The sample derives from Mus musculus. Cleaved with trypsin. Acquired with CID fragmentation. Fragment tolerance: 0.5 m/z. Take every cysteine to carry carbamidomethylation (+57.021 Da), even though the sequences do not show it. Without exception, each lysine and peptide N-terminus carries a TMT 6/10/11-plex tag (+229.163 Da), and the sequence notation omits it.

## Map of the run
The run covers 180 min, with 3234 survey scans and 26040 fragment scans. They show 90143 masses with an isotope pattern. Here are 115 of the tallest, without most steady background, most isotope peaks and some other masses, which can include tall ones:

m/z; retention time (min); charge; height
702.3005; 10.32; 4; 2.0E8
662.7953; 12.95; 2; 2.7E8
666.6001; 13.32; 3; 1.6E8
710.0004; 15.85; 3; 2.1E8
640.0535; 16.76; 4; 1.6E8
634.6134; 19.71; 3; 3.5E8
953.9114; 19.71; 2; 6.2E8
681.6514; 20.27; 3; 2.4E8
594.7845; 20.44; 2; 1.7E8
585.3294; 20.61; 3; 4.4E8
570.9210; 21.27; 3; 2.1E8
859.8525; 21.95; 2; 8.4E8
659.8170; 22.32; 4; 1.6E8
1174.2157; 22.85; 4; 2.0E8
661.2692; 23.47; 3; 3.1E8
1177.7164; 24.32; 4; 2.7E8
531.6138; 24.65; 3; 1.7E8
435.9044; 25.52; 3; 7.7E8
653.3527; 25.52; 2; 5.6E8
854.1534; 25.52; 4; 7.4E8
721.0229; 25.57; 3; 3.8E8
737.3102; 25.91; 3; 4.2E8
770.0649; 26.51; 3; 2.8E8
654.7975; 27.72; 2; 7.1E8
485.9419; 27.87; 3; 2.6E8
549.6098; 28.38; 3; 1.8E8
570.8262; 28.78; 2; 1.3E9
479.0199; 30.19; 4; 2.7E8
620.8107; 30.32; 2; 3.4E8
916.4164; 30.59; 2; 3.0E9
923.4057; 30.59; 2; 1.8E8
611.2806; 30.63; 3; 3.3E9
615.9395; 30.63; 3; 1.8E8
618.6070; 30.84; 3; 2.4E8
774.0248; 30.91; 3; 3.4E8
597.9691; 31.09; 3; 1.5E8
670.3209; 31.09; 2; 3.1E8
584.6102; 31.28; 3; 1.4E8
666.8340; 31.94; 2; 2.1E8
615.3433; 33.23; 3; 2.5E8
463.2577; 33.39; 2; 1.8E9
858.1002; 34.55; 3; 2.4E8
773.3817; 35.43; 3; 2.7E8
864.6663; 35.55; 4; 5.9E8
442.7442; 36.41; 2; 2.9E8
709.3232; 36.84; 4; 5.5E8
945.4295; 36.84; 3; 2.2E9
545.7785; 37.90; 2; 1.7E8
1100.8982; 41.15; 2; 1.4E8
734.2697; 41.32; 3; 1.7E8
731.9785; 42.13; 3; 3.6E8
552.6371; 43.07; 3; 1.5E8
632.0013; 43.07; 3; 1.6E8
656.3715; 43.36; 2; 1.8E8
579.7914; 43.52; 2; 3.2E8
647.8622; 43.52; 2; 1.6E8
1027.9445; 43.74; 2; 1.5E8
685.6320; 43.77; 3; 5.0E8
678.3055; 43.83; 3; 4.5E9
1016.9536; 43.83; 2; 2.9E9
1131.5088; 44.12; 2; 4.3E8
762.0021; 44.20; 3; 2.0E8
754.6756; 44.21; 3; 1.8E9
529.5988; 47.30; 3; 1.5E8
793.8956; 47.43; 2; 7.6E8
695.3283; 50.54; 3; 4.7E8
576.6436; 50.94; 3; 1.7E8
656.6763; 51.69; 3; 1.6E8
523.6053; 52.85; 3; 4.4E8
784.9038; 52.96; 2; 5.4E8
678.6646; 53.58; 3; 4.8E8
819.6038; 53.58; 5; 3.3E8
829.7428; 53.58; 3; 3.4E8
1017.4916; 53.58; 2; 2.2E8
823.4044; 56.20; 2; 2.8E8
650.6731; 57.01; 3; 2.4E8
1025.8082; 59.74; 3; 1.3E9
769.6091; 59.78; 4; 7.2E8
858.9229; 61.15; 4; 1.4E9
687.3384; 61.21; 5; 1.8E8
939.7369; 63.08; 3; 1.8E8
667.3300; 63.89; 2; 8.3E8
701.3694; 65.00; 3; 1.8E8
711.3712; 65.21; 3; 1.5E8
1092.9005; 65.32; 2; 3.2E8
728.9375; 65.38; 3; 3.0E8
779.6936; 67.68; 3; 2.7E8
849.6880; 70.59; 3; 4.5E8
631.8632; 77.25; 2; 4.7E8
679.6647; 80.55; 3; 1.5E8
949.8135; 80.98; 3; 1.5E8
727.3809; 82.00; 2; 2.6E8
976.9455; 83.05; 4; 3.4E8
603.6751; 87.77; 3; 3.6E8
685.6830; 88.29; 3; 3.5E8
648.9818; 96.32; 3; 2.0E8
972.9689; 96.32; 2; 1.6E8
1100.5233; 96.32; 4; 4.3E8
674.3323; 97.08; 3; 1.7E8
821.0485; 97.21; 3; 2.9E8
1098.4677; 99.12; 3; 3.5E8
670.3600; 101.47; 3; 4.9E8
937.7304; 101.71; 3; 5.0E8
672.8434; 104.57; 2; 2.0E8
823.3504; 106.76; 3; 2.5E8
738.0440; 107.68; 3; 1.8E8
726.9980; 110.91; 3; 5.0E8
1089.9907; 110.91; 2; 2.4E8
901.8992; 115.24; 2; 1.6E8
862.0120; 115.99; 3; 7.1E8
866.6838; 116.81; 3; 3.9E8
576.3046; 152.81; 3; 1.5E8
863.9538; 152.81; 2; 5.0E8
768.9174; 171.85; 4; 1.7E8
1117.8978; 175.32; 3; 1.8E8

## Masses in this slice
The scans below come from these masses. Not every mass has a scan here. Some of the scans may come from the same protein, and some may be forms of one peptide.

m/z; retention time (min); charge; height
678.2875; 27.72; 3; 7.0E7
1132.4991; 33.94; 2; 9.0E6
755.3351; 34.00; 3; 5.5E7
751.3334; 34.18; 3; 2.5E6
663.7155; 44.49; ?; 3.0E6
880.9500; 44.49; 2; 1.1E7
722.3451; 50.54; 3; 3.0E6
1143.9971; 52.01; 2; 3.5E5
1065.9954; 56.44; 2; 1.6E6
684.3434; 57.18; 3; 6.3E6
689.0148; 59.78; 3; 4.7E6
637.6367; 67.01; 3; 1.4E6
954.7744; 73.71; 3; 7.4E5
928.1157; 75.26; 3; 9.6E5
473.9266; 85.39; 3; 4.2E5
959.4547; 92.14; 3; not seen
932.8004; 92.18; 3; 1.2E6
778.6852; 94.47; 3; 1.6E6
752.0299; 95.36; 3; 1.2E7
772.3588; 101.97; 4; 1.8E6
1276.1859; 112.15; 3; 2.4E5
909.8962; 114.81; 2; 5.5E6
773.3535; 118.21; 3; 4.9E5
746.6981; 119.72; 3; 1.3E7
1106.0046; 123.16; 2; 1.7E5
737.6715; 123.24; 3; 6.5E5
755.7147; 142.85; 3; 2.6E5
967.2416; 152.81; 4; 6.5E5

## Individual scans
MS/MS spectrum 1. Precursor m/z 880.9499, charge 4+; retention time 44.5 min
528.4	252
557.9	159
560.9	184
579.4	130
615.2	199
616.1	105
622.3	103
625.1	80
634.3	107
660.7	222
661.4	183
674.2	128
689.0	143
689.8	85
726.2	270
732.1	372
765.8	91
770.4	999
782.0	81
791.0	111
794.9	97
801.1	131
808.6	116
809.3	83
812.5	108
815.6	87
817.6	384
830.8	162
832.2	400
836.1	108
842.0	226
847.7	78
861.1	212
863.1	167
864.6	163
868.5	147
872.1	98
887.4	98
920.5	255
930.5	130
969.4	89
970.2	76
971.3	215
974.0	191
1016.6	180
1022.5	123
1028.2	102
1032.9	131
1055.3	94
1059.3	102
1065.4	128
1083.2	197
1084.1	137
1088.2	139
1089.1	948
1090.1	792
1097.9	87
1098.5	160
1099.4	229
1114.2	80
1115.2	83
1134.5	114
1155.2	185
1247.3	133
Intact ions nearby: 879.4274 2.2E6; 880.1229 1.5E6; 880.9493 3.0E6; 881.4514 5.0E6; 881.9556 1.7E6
Candidate sequences: no confident match

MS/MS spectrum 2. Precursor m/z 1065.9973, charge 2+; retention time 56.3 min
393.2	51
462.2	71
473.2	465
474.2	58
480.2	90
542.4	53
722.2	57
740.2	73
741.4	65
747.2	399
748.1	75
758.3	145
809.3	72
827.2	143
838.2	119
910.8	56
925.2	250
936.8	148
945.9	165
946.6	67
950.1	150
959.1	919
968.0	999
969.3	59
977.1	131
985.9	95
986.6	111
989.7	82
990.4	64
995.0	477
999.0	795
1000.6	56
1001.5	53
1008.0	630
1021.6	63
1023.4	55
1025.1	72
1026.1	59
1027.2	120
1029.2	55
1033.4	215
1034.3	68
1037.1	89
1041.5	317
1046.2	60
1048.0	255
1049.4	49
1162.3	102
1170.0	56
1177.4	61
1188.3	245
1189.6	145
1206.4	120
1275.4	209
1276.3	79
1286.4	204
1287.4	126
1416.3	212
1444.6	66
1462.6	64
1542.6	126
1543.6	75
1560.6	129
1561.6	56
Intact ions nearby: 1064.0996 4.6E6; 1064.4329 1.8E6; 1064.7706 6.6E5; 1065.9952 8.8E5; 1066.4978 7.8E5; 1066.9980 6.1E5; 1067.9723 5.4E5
Candidate sequences:
#1 YSPTS[+79.9663]PTYSPTS[+79.9663]PK	about even, 40%
#2 YSPTS[+79.9663]PTYS[+79.9663]PTSPK	less likely, 30%
#3 YS[+79.9663]PTSPTYSPTS[+79.9663]PK	less likely, 15%
#4 YSPT[+79.9663]SPTYSPTS[+79.9663]PK	less likely, 5%
Protein: DNA-directed RNA polymerase II subunit RPB1 (Polr2a, P08775)
Peak labels for the leading candidate: 393.2 b1+; 462.2 b2-H2O+; 473.2 y2+; 474.2 y2+ isotope; 480.2 b2+; 542.4 y3-H3PO4+; 740.2 y5-H3PO4+; 747.2 b5-H3PO4+; 748.1 b5-H3PO4+ isotope; 827.2 b5-H2O+ or y6-H3PO4+; 838.2 y5+; 925.2 y6+; 1188.3 b8-H2O+; 1206.4 b8+; 1275.4 b9-H2O+; 1276.3 b9-H2O+ isotope; 1286.4 y9+; 1287.4 y9+ isotope; 1560.6 b12-H3PO4+; 1561.6 b12-H3PO4+ isotope

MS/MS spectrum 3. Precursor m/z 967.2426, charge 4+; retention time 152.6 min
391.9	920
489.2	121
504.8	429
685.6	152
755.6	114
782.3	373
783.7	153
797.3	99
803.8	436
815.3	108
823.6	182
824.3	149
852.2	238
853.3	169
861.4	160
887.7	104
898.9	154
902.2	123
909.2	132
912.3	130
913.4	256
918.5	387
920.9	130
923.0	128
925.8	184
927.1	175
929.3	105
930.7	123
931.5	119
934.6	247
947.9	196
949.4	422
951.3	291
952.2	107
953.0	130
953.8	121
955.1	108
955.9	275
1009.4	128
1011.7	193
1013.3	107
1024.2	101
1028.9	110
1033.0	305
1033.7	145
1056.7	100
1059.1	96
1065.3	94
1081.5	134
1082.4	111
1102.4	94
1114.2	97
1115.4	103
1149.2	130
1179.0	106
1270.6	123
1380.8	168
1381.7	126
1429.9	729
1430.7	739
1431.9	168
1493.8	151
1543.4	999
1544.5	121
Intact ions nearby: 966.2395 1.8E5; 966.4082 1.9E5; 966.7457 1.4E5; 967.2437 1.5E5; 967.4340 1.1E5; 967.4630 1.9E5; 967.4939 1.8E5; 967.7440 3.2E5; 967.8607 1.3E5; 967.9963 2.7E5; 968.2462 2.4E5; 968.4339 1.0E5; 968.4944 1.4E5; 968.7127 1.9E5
Candidate sequences:
#1 YSVHSIDTAATSTT[+79.9663]PPGS[+79.9663]PPPPPPLPEPPVLK	less likely, 10%
#2 YSVHS[+79.9663]IDTAATSTTPPGS[+79.9663]PPPPPPLPEPPVLK	less likely, 10%
#3 YS[+79.9663]VHSIDTAATSTTPPGS[+79.9663]PPPPPPLPEPPVLK	less likely, 10%
#4 YSVHS[+79.9663]IDTAATSTT[+79.9663]PPGSPPPPPPLPEPPVLK	less likely, 5%
Protein: Death-inducer obliterator 1 (Dido1, Q8C9B9), if the peptide is right
Peak labels for the leading candidate: 391.9 y5++; 489.2 y2+; 504.8 y7++; 685.6 y4+; 755.6 y12++; 782.3 y5+ or b13++; 949.4 b17-H3PO4++; 1013.3 y17++; 1033.0 b18-H3PO4++; 1081.5 b19-H3PO4++; 1179.0 b20++ or b21-H3PO4++; 1380.8 b25-H3PO4++; 1429.9 b25++; 1493.8 b27-H3PO4++

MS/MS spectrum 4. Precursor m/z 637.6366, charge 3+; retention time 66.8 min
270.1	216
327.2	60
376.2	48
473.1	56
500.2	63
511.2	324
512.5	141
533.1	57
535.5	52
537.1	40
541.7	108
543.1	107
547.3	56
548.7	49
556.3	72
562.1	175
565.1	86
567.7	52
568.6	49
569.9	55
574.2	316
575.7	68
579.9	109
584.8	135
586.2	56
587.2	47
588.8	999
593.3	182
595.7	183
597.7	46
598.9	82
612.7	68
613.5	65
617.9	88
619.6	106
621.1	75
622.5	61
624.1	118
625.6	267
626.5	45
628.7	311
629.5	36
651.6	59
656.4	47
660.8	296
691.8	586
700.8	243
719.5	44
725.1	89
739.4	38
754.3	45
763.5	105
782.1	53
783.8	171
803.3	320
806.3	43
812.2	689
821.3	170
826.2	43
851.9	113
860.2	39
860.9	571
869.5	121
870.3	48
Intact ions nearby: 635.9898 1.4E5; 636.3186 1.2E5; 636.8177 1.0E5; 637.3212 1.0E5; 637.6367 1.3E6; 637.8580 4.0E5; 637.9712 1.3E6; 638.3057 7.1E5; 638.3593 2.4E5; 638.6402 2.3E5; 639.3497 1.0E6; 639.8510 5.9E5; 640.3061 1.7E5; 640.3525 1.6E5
Candidate sequences: unidentified

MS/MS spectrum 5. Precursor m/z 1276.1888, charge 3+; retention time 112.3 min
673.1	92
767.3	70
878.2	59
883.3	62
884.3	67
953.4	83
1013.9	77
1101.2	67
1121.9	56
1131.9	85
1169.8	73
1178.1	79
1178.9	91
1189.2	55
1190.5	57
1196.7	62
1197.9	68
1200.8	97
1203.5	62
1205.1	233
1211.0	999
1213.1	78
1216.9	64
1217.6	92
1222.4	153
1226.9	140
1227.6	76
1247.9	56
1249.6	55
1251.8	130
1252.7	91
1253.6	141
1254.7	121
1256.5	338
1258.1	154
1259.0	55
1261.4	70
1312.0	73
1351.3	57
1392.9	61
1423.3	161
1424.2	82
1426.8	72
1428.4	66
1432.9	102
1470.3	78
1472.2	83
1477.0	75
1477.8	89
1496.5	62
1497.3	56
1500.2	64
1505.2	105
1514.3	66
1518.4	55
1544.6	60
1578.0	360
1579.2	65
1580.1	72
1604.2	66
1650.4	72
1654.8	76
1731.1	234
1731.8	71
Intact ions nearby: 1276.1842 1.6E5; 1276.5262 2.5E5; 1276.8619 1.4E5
Candidate sequences:
#1 GAELGPEPLELS[+79.9663]DS[+79.9663]GDDAGWEDEDADTEPAHGR	about even, 60%
Protein: Protein arginine N-methyltransferase 3 (Prmt3, Q922H1), if the peptide is right
Peak labels: 767.3 y7+; 883.3 b7+; 953.4 y9+; 1258.1 b21++

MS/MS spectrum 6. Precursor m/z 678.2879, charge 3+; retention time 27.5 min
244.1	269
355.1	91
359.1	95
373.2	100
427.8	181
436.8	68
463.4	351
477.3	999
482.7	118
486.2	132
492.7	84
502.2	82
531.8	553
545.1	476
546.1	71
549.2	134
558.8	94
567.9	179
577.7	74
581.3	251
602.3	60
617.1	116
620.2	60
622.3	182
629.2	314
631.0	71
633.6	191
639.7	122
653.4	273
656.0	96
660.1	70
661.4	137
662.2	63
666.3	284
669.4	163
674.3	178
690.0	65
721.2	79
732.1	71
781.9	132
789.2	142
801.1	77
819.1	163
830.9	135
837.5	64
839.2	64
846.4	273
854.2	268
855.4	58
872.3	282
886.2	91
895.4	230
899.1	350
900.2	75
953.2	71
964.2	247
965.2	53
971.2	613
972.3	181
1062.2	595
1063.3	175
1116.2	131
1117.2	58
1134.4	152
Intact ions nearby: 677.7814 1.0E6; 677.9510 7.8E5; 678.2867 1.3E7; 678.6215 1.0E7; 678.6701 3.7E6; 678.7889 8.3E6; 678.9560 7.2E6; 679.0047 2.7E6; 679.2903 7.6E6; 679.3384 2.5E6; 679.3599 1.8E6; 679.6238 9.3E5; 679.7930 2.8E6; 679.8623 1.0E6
Candidate sequences:
#1 GYATDEST[+79.9663]VS[+79.9663]SVQGSR	less likely, 20%
#2 GYATDES[+79.9663]TVS[+79.9663]SVQGSR	less likely, 10%
#3 GYATDEST[+79.9663]VSS[+79.9663]VQGSR	less likely, 10%
#4 GY[+79.9663]ATDESTVS[+79.9663]SVQGSR	less likely, 10%
Protein: RNA-binding protein FXR1 (Fxr1, Q61584), if the peptide is right
Peak labels for the leading candidate: 244.1 y2-H2O+; 477.3 b7++; 531.8 y9-H2O++; 567.9 b8++; 622.3 b4+; 837.5 b14-H3PO4++; 886.2 b14++; 899.1 y8+; 900.2 y8+ isotope; 1134.4 b8+

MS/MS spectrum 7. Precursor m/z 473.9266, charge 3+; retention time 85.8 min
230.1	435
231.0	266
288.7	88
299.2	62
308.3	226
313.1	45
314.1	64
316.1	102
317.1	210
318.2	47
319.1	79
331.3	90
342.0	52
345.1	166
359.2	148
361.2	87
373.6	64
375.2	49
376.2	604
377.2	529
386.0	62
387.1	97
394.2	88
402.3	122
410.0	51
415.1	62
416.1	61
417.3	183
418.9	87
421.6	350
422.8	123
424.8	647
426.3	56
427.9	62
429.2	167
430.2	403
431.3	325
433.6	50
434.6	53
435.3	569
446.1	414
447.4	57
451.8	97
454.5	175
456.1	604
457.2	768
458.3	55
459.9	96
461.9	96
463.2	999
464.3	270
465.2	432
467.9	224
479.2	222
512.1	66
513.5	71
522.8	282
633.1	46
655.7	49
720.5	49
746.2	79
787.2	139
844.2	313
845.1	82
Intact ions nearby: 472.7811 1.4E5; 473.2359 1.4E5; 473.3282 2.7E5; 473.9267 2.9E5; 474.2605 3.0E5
Candidate sequences:
#1 VSS[+79.9663]GFGLSK	more likely than not, 75%
#2 VS[+79.9663]SGFGLSK	less likely, 20%
Protein: WD repeat and FYVE domain-containing protein 3 (Wdfy3, Q6VNB8)
Peak labels for the leading candidate: 288.7 y3++; 308.3 y4-H2O++; 317.1 y4++; 345.1 b5-H3PO4++; 359.2 y1-NH3+; 373.6 b6-H3PO4++; 376.2 y1+; 394.2 b5++; 430.2 b7-H3PO4++; 463.2 y2+; 464.3 y2+ isotope; 467.9 prec-H2O+++; 479.2 b7++; 522.8 b8++; 746.2 b6-H3PO4+; 787.2 b5+; 844.2 b6+; 845.1 b6+ isotope

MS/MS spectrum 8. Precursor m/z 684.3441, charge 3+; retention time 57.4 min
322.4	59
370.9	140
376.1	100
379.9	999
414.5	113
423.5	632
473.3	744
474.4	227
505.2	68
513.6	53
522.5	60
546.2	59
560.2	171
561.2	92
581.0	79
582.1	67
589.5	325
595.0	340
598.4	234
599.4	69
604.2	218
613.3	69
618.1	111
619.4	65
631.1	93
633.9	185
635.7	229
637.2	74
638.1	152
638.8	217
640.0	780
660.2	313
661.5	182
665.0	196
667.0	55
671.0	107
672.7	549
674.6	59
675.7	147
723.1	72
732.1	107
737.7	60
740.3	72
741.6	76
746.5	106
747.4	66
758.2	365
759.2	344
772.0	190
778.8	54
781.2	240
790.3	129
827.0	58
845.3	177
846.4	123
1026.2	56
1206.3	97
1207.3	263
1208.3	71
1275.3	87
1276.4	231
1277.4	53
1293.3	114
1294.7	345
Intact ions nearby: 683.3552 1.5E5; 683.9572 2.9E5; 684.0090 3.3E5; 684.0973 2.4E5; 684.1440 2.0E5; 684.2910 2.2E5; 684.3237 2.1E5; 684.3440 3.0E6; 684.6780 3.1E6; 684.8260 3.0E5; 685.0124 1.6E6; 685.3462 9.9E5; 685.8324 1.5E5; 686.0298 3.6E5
Candidate sequences:
#1 YSPTS[+79.9663]PTYSPTSPK	more likely than not, 75%
#2 YS[+79.9663]PTSPTYSPTSPK	less likely, 10%
#3 YSPTSPT[+79.9663]YSPTSPK	less likely, 5%
Protein: DNA-directed RNA polymerase II subunit RPB1 (Polr2a, P08775)
Peak labels for the leading candidate: 376.1 y1+; 379.9 y5++; 423.5 y6++ or b5++; 473.3 y2+; 474.4 y2+ isotope; 522.5 b7++; 546.2 y8-H2O++; 560.2 y3+; 595.0 b8-H2O++ or y9-H2O++; 598.4 b9-H3PO4++; 604.2 y9++ or b8++; 638.1 b9-H2O++ or y10-H3PO4++; 660.2 b4-H2O+; 661.5 y4+; 746.5 b11++; 758.2 y5+; 790.3 b12++; 845.3 y6+ or b5+; 1206.3 b8+ or y9+; 1293.3 b9+

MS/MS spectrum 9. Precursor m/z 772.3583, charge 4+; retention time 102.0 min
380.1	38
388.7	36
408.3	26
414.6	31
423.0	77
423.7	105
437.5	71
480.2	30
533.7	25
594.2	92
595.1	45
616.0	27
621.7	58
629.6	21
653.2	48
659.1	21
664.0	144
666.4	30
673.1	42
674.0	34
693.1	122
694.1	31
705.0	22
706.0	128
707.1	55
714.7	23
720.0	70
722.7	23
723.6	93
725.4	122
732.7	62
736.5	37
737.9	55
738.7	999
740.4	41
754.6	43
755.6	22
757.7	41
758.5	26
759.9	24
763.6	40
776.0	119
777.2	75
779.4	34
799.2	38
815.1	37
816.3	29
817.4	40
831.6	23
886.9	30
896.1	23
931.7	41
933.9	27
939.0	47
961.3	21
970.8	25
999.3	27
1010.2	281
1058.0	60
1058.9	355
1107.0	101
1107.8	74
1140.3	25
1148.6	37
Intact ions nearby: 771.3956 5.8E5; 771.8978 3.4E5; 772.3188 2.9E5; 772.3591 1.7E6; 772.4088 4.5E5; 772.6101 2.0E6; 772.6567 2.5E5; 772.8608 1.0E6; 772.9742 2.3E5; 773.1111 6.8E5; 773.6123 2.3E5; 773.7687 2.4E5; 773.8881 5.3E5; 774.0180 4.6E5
Candidate sequences:
#1 SYNVT[+79.9663]PPPIEESHPYFHEIYSDR	almost certain, 98%
Protein: Bisphosphoglycerate mutase (Bpgm, P15327)
Peak labels: 480.2 b2+; 594.2 b3+; 595.1 b3+ isotope; 653.2 y5+; 664.0 y10++; 693.1 b4+; 694.1 b4+ isotope; 706.0 y17+++; 738.7 y18+++; 776.0 y12++; 1010.2 y16++; 1058.9 y17++; 1107.0 y18++

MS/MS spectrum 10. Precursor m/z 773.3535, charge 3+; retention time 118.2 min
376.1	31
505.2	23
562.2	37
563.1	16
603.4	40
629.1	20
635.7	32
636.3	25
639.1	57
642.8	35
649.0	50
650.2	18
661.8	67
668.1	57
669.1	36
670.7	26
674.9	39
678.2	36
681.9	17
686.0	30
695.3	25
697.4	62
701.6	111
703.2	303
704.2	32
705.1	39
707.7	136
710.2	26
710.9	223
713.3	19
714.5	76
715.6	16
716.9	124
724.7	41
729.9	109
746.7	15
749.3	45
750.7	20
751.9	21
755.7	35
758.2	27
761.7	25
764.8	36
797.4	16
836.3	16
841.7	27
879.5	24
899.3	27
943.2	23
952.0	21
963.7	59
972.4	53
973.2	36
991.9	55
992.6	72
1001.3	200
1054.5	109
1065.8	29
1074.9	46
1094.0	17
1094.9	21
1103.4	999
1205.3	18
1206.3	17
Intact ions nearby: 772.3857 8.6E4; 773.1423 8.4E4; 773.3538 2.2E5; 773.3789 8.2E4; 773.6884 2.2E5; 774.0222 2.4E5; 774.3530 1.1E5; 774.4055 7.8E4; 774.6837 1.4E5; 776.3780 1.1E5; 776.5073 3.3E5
Candidate sequences:
#1 SVS[+79.9663]ENS[+79.9663]LVAMDFSGEK	about even, 55%
#2 S[+79.9663]VSENS[+79.9663]LVAMDFSGEK	less likely, 20%
#3 S[+79.9663]VS[+79.9663]ENSLVAMDFSGEK	less likely, 5%
Protein: Growth factor receptor-bound protein 14 (Grb14, Q9JLM9)
Peak labels for the leading candidate: 376.1 y1+; 505.2 y2+; 562.2 y3+; 563.1 y3+ isotope; 603.4 b8++; 952.0 y14++; 1001.3 y15++

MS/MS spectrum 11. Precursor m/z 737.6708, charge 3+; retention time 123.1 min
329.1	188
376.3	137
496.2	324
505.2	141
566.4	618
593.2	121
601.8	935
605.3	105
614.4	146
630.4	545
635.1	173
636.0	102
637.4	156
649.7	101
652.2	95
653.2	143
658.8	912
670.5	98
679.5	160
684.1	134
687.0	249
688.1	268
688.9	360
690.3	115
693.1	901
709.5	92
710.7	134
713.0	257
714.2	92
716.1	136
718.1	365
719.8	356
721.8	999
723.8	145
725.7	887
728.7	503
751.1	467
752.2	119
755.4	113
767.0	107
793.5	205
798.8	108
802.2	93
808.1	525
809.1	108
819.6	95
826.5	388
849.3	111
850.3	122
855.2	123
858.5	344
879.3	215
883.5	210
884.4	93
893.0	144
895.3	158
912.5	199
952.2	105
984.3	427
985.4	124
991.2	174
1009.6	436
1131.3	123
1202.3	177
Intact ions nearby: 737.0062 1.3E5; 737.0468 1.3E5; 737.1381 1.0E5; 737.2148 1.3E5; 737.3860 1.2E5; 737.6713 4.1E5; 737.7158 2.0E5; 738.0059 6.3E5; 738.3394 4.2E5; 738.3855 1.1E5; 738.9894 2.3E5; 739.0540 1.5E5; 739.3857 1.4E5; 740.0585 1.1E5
Candidate sequences:
#1 ISDYFEFAGGSGPGTS[+79.9663]PGR	highly likely, 95%
Protein: Isoform 2 of Serine/threonine-protein kinase tousled-like 2 (Tlk2, O55047-2)
Peak labels: 329.1 y3+; 376.3 y7++; 496.2 y4+; 505.2 y11++; 614.4 y13++; 630.4 b9++; 649.7 b10-H2O++; 653.2 y7-H3PO4+; 658.8 b10++; 693.1 b11-H2O++; 721.8 b12-H2O++; 751.1 y7+; 798.8 b14-H2O++; 808.1 y8+; 809.1 y8+ isotope; 849.3 b15-H2O++; 855.2 b5+; 858.5 b15++; 893.0 b16-H3PO4++; 895.3 y9+; 952.2 y10+; 984.3 b6+; 985.4 b6+ isotope; 1131.3 b7+; 1202.3 b8+

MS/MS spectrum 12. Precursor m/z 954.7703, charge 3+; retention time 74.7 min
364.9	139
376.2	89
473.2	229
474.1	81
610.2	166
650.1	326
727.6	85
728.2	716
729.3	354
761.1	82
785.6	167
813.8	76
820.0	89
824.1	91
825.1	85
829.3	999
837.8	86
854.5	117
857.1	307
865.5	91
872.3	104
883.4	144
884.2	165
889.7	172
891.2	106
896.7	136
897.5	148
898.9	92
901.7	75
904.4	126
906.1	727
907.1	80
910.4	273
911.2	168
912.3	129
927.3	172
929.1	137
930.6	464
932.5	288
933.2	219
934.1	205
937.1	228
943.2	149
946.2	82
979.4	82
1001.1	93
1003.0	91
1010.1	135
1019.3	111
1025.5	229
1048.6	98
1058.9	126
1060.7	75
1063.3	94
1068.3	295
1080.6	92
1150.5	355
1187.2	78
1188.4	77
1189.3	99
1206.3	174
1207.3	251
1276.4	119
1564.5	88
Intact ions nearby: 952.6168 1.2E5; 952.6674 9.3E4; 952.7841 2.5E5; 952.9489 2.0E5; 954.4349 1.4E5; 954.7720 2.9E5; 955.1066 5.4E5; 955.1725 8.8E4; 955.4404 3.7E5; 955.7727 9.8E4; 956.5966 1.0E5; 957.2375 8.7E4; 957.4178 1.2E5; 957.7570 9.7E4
Candidate sequences:
#1 YTPTS[+79.9663]PSYSPSS[+79.9663]PEYTPASPK	less likely, 30%
#2 YT[+79.9663]PTSPSYSPSS[+79.9663]PEYTPASPK	less likely, 10%
#3 YTPTS[+79.9663]PSYSPSSPEYT[+79.9663]PASPK	less likely, 5%
#4 YTPTS[+79.9663]PSYSPS[+79.9663]SPEYTPASPK	less likely, 5%
Protein: DNA-directed RNA polymerase II subunit RPB1 (Polr2a, P08775), if the peptide is right
Peak labels for the leading candidate: 364.9 a1+ or y5++; 376.2 y1+; 473.2 y2+; 474.1 y2+ isotope; 728.2 y5+; 729.3 y5+ isotope; 761.1 b5-H3PO4+; 785.6 y12++; 813.8 b12-H2O++; 829.3 y6+; 910.4 y14++; 1058.9 b16-H2O++; 1206.3 b8+

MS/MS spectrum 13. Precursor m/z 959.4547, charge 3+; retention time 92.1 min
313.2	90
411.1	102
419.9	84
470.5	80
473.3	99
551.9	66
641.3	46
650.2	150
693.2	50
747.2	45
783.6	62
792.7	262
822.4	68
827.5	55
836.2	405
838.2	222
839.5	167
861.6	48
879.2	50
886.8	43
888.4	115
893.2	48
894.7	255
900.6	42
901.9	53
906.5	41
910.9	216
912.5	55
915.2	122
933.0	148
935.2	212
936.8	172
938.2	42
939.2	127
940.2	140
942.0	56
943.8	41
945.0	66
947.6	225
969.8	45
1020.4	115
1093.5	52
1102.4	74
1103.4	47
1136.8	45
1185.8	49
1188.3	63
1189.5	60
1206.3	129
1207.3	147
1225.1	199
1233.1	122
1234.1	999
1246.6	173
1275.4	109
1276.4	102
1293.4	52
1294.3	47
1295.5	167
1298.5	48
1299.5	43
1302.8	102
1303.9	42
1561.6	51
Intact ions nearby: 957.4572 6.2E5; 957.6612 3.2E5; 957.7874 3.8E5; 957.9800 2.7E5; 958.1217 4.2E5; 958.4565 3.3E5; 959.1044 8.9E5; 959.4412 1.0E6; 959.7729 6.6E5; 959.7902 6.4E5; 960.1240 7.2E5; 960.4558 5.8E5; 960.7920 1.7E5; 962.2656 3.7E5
Candidate sequences:
#1 YS[+79.9663]PTSPTYSPTSPVYTPTS[+79.9663]PK	less likely, 35%
#2 YSPTS[+79.9663]PTYSPTSPVYTPTS[+79.9663]PK	less likely, 30%
#3 Y[+79.9663]SPTSPTYSPTSPVYTPTS[+79.9663]PK	less likely, 15%
Protein: DNA-directed RNA polymerase II subunit RPB1 (Polr2a, P08775), if the peptide is right
Peak labels for the leading candidate: 419.9 y5++; 473.3 y2+ or b7-H3PO4++; 650.2 y9++; 693.2 y10++; 747.2 b5-H3PO4+; 792.7 y12++; 836.2 y13++; 838.2 y5+ or b13++; 939.2 y6+; 1020.4 b16++; 1102.4 y7+; 1188.3 b8-H2O+; 1206.3 b8+; 1275.4 b9-H2O+; 1276.4 b9-H2O+ isotope; 1293.4 b9+; 1294.3 b9+ isotope; 1298.5 y9+; 1299.5 y9+ isotope

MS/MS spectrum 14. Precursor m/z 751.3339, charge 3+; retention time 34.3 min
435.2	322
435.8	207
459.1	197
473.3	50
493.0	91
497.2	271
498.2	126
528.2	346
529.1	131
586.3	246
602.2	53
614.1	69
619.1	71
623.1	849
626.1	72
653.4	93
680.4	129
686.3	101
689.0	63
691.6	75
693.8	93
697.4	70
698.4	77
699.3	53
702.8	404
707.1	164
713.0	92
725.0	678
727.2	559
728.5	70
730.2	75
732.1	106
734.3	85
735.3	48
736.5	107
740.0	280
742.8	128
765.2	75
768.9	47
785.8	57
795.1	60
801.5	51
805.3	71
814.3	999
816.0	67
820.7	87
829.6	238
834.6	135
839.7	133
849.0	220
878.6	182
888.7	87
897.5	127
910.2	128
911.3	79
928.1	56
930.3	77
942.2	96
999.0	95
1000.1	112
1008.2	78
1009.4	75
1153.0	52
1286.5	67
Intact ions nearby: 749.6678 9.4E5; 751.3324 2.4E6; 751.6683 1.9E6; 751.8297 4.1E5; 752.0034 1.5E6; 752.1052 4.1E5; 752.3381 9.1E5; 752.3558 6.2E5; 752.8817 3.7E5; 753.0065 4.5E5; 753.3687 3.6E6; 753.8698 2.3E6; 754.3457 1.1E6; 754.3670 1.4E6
Candidate sequences:
#1 NDS[+79.9663]PVADMEDSREPQPR	almost certain, 99%
Protein: Death-inducer obliterator 1 (Dido1, Q8C9B9)
Peak labels: 435.2 y7++; 459.1 b2+; 493.0 y8++; 497.2 y4+; 528.2 b3-H3PO4+; 529.1 b3-H3PO4+ isotope; 623.1 y10++; 680.4 y11++; 814.3 y14++ or b12++; 829.6 b13-H3PO4++; 878.6 b13++; 897.5 y15++; 942.2 b15-H3PO4++

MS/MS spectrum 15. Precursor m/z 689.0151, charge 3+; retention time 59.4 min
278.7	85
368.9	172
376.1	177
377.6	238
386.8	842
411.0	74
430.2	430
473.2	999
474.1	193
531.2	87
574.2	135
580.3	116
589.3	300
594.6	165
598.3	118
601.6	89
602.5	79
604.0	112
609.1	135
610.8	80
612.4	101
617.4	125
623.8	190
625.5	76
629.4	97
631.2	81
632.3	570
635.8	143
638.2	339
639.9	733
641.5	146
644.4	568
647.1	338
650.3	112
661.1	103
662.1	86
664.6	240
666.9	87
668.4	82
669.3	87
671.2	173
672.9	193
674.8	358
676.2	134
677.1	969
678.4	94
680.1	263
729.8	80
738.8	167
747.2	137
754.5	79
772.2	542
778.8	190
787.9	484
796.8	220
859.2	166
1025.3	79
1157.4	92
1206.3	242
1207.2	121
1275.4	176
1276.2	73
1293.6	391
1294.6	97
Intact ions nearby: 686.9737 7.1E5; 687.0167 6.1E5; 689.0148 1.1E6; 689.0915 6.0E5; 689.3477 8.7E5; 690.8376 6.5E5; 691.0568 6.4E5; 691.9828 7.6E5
Candidate sequences:
#1 YSPTS[+79.9663]PTYSPTTPK	highly likely, 85%
#2 YS[+79.9663]PTSPTYSPTTPK	less likely, 10%
Protein: DNA-directed RNA polymerase II subunit RPB1 (Polr2a, P08775)
Peak labels for the leading candidate: 376.1 y1+; 386.8 y5++; 430.2 y6++; 473.2 y2+; 474.1 y2+ isotope; 574.2 y3+; 598.3 b9-H3PO4++; 604.0 b8++; 610.8 y9++; 638.2 b9-H2O++; 647.1 b9++ or b10-H3PO4++; 650.3 a4+; 678.4 b4+; 754.5 y5-H2O+; 772.2 y5+; 787.9 b12-H2O++ or y13-H3PO4++; 796.8 b12++ or b13-H3PO4++; 859.2 y6+; 1025.3 b7-H2O+; 1206.3 b8+; 1207.2 b8+ isotope; 1293.6 b9+; 1294.6 b9+ isotope

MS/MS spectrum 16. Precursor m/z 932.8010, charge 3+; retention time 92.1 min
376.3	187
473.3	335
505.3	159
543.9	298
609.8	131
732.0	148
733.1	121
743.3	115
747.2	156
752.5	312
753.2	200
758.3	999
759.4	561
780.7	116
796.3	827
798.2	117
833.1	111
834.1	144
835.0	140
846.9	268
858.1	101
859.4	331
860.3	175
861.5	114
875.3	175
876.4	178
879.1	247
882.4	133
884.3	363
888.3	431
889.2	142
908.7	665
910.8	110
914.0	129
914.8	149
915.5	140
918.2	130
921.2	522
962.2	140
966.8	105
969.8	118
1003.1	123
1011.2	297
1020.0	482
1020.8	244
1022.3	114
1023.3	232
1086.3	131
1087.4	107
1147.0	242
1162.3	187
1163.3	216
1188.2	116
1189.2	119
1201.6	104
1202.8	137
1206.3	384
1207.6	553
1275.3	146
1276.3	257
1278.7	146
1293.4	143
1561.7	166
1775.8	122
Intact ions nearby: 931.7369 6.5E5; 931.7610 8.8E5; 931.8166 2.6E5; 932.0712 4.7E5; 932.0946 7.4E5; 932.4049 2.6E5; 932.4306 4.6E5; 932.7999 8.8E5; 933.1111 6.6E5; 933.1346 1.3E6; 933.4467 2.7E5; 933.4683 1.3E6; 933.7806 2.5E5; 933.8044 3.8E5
Candidate sequences:
#1 YSPTS[+79.9663]PTYSPTSPVYTPTSPK	more likely than not, 65%
#2 YS[+79.9663]PTSPTYSPTSPVYTPTSPK	less likely, 10%
#3 YSPTSPTY[+79.9663]SPTSPVYTPTSPK	less likely, 10%
Protein: DNA-directed RNA polymerase II subunit RPB1 (Polr2a, P08775)
Peak labels for the leading candidate: 376.3 y1+; 473.3 y2+; 609.8 y9++; 743.3 y12-H2O++; 747.2 b5-H3PO4+; 752.5 y12++; 758.3 y5+; 759.4 y5+ isotope; 796.3 y13++; 859.4 y6+; 860.3 y6+ isotope; 888.3 b14++; 969.8 b15++; 1020.0 b16++; 1022.3 y7+; 1162.3 b19++ or b20-H3PO4++; 1201.6 y9-NH3+; 1202.8 y20++; 1206.3 b8+; 1293.4 b9+

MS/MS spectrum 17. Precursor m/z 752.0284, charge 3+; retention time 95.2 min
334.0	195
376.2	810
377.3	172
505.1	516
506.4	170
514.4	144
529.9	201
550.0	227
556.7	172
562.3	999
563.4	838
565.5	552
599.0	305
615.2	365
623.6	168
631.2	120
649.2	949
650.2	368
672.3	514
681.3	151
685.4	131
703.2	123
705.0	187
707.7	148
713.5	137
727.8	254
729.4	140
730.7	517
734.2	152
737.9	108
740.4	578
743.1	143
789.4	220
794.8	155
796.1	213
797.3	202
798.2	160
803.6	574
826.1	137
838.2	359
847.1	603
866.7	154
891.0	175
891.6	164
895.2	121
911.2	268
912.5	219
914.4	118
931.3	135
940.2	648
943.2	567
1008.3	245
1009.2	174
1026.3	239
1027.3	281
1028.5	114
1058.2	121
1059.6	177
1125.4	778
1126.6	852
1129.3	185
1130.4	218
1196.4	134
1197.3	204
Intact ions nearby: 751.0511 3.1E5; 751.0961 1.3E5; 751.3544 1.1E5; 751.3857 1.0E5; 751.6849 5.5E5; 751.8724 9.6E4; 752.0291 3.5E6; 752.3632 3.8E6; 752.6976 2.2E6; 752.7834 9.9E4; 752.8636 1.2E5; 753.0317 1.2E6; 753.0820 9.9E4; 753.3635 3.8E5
Candidate sequences:
#1 SVS[+79.9663]ENSLVAM[+15.9949]DFSGEK	about even, 45%
#2 S[+79.9663]VSENSLVAM[+15.9949]DFSGEK	about even, 40%
#3 SVSENS[+79.9663]LVAM[+15.9949]DFSGEK	less likely, 10%
Protein: Growth factor receptor-bound protein 14 (Grb14, Q9JLM9)
Peak labels for the leading candidate: 376.2 y1+; 377.3 y1+ isotope; 505.1 y2+; 514.4 b8-H3PO4++; 562.3 y3+; 565.5 y8++; 599.0 b9++; 615.2 y9++; 631.2 y4-H2O+; 649.2 y4+; 650.2 y4+ isotope; 672.3 b10++; 796.1 y5+; 803.6 b12++; 826.1 b5+ or b14-H3PO4++; 847.1 b13++; 891.0 b15-H3PO4++; 895.2 b6-H2O+; 911.2 y6+; 940.2 b15++; 1008.3 b7-H2O+; 1009.2 b7-H2O+ isotope; 1026.3 b7+; 1027.3 b8-H3PO4+; 1058.2 y7+; 1125.4 b8+; 1129.3 y8+; 1196.4 b9+

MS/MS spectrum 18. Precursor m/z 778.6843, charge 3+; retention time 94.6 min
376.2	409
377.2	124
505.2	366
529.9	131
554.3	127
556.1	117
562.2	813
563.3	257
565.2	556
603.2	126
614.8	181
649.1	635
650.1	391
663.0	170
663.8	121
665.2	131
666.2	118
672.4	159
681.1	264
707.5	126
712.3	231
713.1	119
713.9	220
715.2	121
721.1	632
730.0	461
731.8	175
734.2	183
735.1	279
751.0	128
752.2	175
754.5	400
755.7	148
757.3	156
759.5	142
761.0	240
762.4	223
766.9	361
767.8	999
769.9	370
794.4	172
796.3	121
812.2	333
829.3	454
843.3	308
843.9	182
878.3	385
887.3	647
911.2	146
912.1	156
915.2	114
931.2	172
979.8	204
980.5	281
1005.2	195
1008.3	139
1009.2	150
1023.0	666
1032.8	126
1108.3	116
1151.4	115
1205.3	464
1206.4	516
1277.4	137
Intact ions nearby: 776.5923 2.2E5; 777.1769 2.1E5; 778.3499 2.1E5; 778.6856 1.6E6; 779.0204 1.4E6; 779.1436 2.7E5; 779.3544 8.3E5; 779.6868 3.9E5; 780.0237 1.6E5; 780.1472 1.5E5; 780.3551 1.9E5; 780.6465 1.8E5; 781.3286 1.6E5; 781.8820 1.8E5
Candidate sequences:
#1 SVS[+79.9663]ENS[+79.9663]LVAM[+15.9949]DFSGEK	about even, 40%
#2 S[+79.9663]VS[+79.9663]ENSLVAM[+15.9949]DFSGEK	less likely, 30%
#3 S[+79.9663]VSENS[+79.9663]LVAM[+15.9949]DFSGEK	less likely, 30%
Protein: Growth factor receptor-bound protein 14 (Grb14, Q9JLM9)
Peak labels for the leading candidate: 376.2 y1+; 377.2 y1+ isotope; 505.2 y2+; 529.9 y7++; 554.3 b8-H3PO4++; 562.2 y3+; 563.3 y3+ isotope; 565.2 y8++; 603.2 b8++; 614.8 y9++; 649.1 y4+; 712.3 b10++ or b4+; 754.5 y11++; 769.9 b11++; 794.4 b12-H3PO4++; 796.3 y5+; 812.2 y12++; 843.3 b12++; 887.3 b13++; 915.2 b14++; 979.8 b15++; 1008.3 b7-H3PO4+; 1009.2 y15++; 1205.3 b8+

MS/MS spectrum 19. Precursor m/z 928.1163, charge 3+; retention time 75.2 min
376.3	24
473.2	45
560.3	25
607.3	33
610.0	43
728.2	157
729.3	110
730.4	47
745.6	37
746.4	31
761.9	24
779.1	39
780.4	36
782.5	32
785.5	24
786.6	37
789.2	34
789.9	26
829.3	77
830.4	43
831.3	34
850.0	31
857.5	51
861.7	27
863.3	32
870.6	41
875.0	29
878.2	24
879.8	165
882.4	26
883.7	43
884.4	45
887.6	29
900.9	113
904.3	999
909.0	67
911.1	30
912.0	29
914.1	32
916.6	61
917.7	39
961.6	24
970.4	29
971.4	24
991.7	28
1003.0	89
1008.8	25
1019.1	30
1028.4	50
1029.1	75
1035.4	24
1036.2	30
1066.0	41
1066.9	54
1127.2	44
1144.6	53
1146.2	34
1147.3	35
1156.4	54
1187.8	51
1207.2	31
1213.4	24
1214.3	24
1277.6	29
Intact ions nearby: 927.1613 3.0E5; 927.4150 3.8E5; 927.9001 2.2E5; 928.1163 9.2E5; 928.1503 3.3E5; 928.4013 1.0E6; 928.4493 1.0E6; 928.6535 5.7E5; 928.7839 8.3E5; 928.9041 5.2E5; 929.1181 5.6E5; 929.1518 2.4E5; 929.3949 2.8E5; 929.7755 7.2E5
Candidate sequences:
#1 YTPTSPSYSPSS[+79.9663]PEYTPASPK	about even, 55%
#2 YTPTSPSYSPS[+79.9663]SPEYTPASPK	less likely, 15%
#3 YTPTSPSYS[+79.9663]PSSPEYTPASPK	less likely, 5%
Protein: DNA-directed RNA polymerase II subunit RPB1 (Polr2a, P08775), if the peptide is right
Peak labels for the leading candidate: 376.3 y1+; 473.2 y2+; 560.3 y3+; 728.2 y5+; 829.3 y6+; 830.4 y6+ isotope; 1213.4 b9+

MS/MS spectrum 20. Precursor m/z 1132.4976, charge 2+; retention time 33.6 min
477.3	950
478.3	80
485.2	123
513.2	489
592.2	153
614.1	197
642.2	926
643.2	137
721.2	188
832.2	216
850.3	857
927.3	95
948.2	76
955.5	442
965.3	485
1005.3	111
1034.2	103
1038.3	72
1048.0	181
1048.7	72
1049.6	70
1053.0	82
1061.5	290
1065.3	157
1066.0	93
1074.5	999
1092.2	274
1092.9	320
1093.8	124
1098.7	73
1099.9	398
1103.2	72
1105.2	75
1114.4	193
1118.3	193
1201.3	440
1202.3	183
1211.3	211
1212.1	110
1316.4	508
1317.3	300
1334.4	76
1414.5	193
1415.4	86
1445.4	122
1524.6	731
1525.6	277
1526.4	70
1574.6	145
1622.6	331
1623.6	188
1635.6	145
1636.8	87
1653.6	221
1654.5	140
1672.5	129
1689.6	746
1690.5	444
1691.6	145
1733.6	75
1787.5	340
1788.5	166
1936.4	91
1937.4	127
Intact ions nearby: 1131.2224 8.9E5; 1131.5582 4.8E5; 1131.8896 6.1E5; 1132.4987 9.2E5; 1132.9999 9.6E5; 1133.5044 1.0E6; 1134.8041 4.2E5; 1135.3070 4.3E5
Candidate sequences:
#1 PGEEPSEYT[+79.9663]DEEDTK	almost certain, 99%
Protein: Membrane-associated progesterone receptor component 2 (Pgrmc2, Q80UU9)
Peak labels: 477.3 y2+; 478.3 y2+ isotope; 485.2 a3+; 513.2 b3+; 592.2 y3+; 614.1 a4+; 642.2 b4+; 643.2 b4+ isotope; 721.2 y4+ or b5-H2O+; 832.2 y5-H2O+; 850.3 y5+; 948.2 y6-NH3+; 955.5 b7+; 965.3 y6+; 1048.7 y7-H3PO4+; 1118.3 b8+; 1201.3 b9-H3PO4+; 1202.3 b9-H3PO4+ isotope; 1211.3 y8-H3PO4+; 1212.1 y8-H3PO4+ isotope; 1316.4 b10-H3PO4+; 1317.3 b10-H3PO4+ isotope; 1414.5 b10+; 1415.4 b10+ isotope; 1445.4 b11-H3PO4+; 1524.6 y11-H3PO4+; 1526.4 b11-NH3+; 1574.6 b12-H3PO4+; 1622.6 y11+; 1623.6 y11+ isotope; 1653.6 y12-H3PO4+; 1672.5 b12+; 1689.6 b13-H3PO4+; 1690.5 b13-H3PO4+ isotope; 1733.6 y12-H2O+; 1787.5 b13+; 1788.5 b13+ isotope

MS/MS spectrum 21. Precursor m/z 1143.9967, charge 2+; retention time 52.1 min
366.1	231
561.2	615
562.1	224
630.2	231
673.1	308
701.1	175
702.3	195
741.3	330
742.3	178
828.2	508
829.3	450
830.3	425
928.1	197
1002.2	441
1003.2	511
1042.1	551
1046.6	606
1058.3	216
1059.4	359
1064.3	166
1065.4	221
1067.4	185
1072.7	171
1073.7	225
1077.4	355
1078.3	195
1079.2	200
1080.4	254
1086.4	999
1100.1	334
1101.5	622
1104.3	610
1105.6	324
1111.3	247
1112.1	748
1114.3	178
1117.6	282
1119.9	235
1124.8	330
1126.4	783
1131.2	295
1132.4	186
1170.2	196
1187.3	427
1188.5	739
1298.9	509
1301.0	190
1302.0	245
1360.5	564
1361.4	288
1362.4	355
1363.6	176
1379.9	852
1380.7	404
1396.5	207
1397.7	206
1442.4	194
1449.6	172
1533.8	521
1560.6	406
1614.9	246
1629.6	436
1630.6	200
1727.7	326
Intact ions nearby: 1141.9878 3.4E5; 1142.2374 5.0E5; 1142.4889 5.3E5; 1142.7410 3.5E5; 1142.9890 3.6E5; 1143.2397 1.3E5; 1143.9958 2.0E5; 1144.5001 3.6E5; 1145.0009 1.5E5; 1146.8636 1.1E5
Candidate sequences:
#1 ESDS[+79.9663]AEGDETESPEQLVR	more likely than not, 75%
#2 ES[+79.9663]DSAEGDETESPEQLVR	less likely, 15%
Protein: DENN domain-containing protein 1A (Dennd1a, Q8K382)
Peak labels for the leading candidate: 561.2 b3+; 562.1 b3+ isotope; 630.2 b4-H3PO4+; 701.1 b5-H3PO4+; 741.3 y6+; 742.3 y6+ isotope; 828.2 y7+; 928.1 b6+; 1002.2 b8-H3PO4+; 1058.3 y9+; 1100.1 b8+; 1131.2 b9-H3PO4+; 1132.4 b9-H3PO4+ isotope; 1187.3 y10+

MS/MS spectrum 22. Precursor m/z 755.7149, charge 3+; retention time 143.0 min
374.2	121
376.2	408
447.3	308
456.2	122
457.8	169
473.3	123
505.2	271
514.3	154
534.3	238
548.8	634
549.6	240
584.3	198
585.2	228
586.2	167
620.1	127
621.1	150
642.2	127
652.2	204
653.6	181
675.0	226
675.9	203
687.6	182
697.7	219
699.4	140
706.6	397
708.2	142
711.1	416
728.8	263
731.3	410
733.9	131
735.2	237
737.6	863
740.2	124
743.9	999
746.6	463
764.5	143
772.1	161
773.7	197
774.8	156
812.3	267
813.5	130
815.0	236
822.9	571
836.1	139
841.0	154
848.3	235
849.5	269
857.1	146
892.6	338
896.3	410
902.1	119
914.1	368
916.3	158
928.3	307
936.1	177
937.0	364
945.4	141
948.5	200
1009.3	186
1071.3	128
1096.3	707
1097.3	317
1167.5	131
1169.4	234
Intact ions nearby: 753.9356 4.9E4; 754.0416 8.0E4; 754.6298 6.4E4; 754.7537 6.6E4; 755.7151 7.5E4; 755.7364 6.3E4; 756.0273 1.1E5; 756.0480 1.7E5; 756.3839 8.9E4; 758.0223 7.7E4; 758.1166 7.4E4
Candidate sequences:
#1 TSS[+79.9663]LDTLAAPYLAGHWPR	about even, 50%
#2 TS[+79.9663]SLDTLAAPYLAGHWPR	about even, 40%
#3 T[+79.9663]SSLDTLAAPYLAGHWPR	less likely, 5%
Protein: Protein FAM117B (Fam117b, Q3U3E2)
Peak labels for the leading candidate: 548.8 y9++; 585.2 b3+ or b9++; 620.1 y11++; 652.2 y5+; 706.6 b11-H2O++; 772.1 b12++; 836.1 b14++; 841.0 y15++; 896.3 b6-H2O+; 948.5 b16-H3PO4++; 1096.3 y9+; 1097.3 y9+ isotope; 1167.5 y10+; 1169.4 b9+

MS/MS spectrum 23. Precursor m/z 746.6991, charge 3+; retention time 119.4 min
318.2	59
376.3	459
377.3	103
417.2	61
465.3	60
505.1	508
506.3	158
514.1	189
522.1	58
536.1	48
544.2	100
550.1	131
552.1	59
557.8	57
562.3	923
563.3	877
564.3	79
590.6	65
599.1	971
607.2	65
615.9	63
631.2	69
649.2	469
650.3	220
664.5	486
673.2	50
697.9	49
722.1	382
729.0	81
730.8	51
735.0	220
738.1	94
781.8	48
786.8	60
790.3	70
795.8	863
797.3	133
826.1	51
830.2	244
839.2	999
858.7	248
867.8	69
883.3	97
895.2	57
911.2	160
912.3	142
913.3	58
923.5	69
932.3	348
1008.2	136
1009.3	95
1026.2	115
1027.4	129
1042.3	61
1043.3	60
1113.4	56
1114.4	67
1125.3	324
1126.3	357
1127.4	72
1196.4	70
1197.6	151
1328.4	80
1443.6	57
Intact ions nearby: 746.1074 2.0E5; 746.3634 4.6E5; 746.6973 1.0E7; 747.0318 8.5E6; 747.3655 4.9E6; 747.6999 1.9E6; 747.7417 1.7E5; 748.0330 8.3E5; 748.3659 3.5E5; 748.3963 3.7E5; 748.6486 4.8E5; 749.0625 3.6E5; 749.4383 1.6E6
Candidate sequences:
#1 SVS[+79.9663]ENSLVAMDFSGEK	about even, 50%
#2 S[+79.9663]VSENSLVAMDFSGEK	less likely, 35%
#3 SVSENS[+79.9663]LVAMDFSGEK	less likely, 10%
Protein: Growth factor receptor-bound protein 14 (Grb14, Q9JLM9)
Peak labels for the leading candidate: 376.3 y1+; 377.3 y1+ isotope; 505.1 y2+; 514.1 b8-H3PO4++; 544.2 y3-H2O+; 550.1 b9-H3PO4++; 562.3 y3+; 599.1 b9++; 631.2 y4-H2O+; 649.2 y4+; 650.3 y4+ isotope; 664.5 b10++; 722.1 b11++; 795.8 b12++; 826.1 b5+; 830.2 b13-H2O++ or b13-NH3++; 839.2 b13++; 858.7 b14-H2O++ or b14-NH3++; 883.3 b15-H3PO4++; 895.2 b6-H2O+; 911.2 y6+; 932.3 b15++; 1008.2 b7-H2O+; 1009.3 b7-H2O+ isotope; 1026.2 b7+; 1027.4 b8-H3PO4+; 1042.3 y7+; 1113.4 y8+; 1125.3 b8+; 1196.4 b9+

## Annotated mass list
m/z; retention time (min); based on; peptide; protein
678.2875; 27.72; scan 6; GYATDEST[+79.9663]VS[+79.9663]SVQGSR (only a guess); Fxr1, if the peptide is right
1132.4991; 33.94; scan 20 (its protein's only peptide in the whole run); PGEEPSEYT[+79.9663]DEEDTK; Pgrmc2 (rests on one peptide)
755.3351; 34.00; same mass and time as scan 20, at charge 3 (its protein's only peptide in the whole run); PGEEPSEYT[+79.9663]DEEDTK; Pgrmc2 (rests on one peptide)
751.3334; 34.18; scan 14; NDS[+79.9663]PVADMEDSREPQPR; Dido1
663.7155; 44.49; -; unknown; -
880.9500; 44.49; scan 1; unknown; -
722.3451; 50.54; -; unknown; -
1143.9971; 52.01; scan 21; ESDS[+79.9663]AEGDETESPEQLVR (site uncertain); Dennd1a
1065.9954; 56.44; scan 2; YSPTS[+79.9663]PTYSPTS[+79.9663]PK (site uncertain); Polr2a
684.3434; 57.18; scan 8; YSPTS[+79.9663]PTYSPTSPK (site uncertain); Polr2a
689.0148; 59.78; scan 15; YSPTS[+79.9663]PTYSPTTPK (site uncertain); Polr2a
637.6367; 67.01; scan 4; unknown; -
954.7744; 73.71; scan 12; YTPTS[+79.9663]PSYSPSS[+79.9663]PEYTPASPK (only a guess); Polr2a, if the peptide is right
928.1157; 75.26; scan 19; YTPTSPSYSPSS[+79.9663]PEYTPASPK (uncertain); Polr2a, if the peptide is right
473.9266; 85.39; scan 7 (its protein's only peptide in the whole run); VSS[+79.9663]GFGLSK (site uncertain); Wdfy3 (rests on one peptide)
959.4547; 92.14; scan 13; YS[+79.9663]PTSPTYSPTSPVYTPTS[+79.9663]PK (only a guess); Polr2a, if the peptide is right
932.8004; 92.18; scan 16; YSPTS[+79.9663]PTYSPTSPVYTPTSPK (site uncertain); Polr2a
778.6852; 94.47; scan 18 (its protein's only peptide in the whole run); SVS[+79.9663]ENS[+79.9663]LVAM[+15.9949]DFSGEK (site uncertain); Grb14 (rests on one peptide)
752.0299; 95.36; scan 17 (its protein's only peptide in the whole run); SVS[+79.9663]ENSLVAM[+15.9949]DFSGEK (site uncertain); Grb14 (rests on one peptide)
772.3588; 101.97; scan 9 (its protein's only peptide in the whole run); SYNVT[+79.9663]PPPIEESHPYFHEIYSDR; Bpgm (rests on one peptide)
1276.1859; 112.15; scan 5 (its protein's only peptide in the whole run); GAELGPEPLELS[+79.9663]DS[+79.9663]GDDAGWEDEDADTEPAHGR (uncertain); Prmt3, if the peptide is right (rests on one peptide)
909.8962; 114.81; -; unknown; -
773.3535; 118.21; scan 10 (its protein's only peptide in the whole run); SVS[+79.9663]ENS[+79.9663]LVAMDFSGEK (site uncertain); Grb14 (rests on one peptide)
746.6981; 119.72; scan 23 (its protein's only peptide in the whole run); SVS[+79.9663]ENSLVAMDFSGEK (site uncertain); Grb14 (rests on one peptide)
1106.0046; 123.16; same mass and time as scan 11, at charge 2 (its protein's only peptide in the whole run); ISDYFEFAGGSGPGTS[+79.9663]PGR; Tlk2 (rests on one peptide)
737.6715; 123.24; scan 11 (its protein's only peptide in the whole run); ISDYFEFAGGSGPGTS[+79.9663]PGR; Tlk2 (rests on one peptide)
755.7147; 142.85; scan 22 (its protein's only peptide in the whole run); TSS[+79.9663]LDTLAAPYLAGHWPR (site uncertain); Fam117b (rests on one peptide)
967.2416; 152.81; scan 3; YSVHSIDTAATSTT[+79.9663]PPGS[+79.9663]PPPPPPLPEPPVLK (only a guess); Dido1, if the peptide is right

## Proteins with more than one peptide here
- Scans 2, 8, 15 and 16: 3 peptides of DNA-directed RNA polymerase II subunit RPB1 (Polr2a, P08775). These scans cover residues 1874-1922 of its 1970 residues. Scans 12, 13 and 19 may belong here too.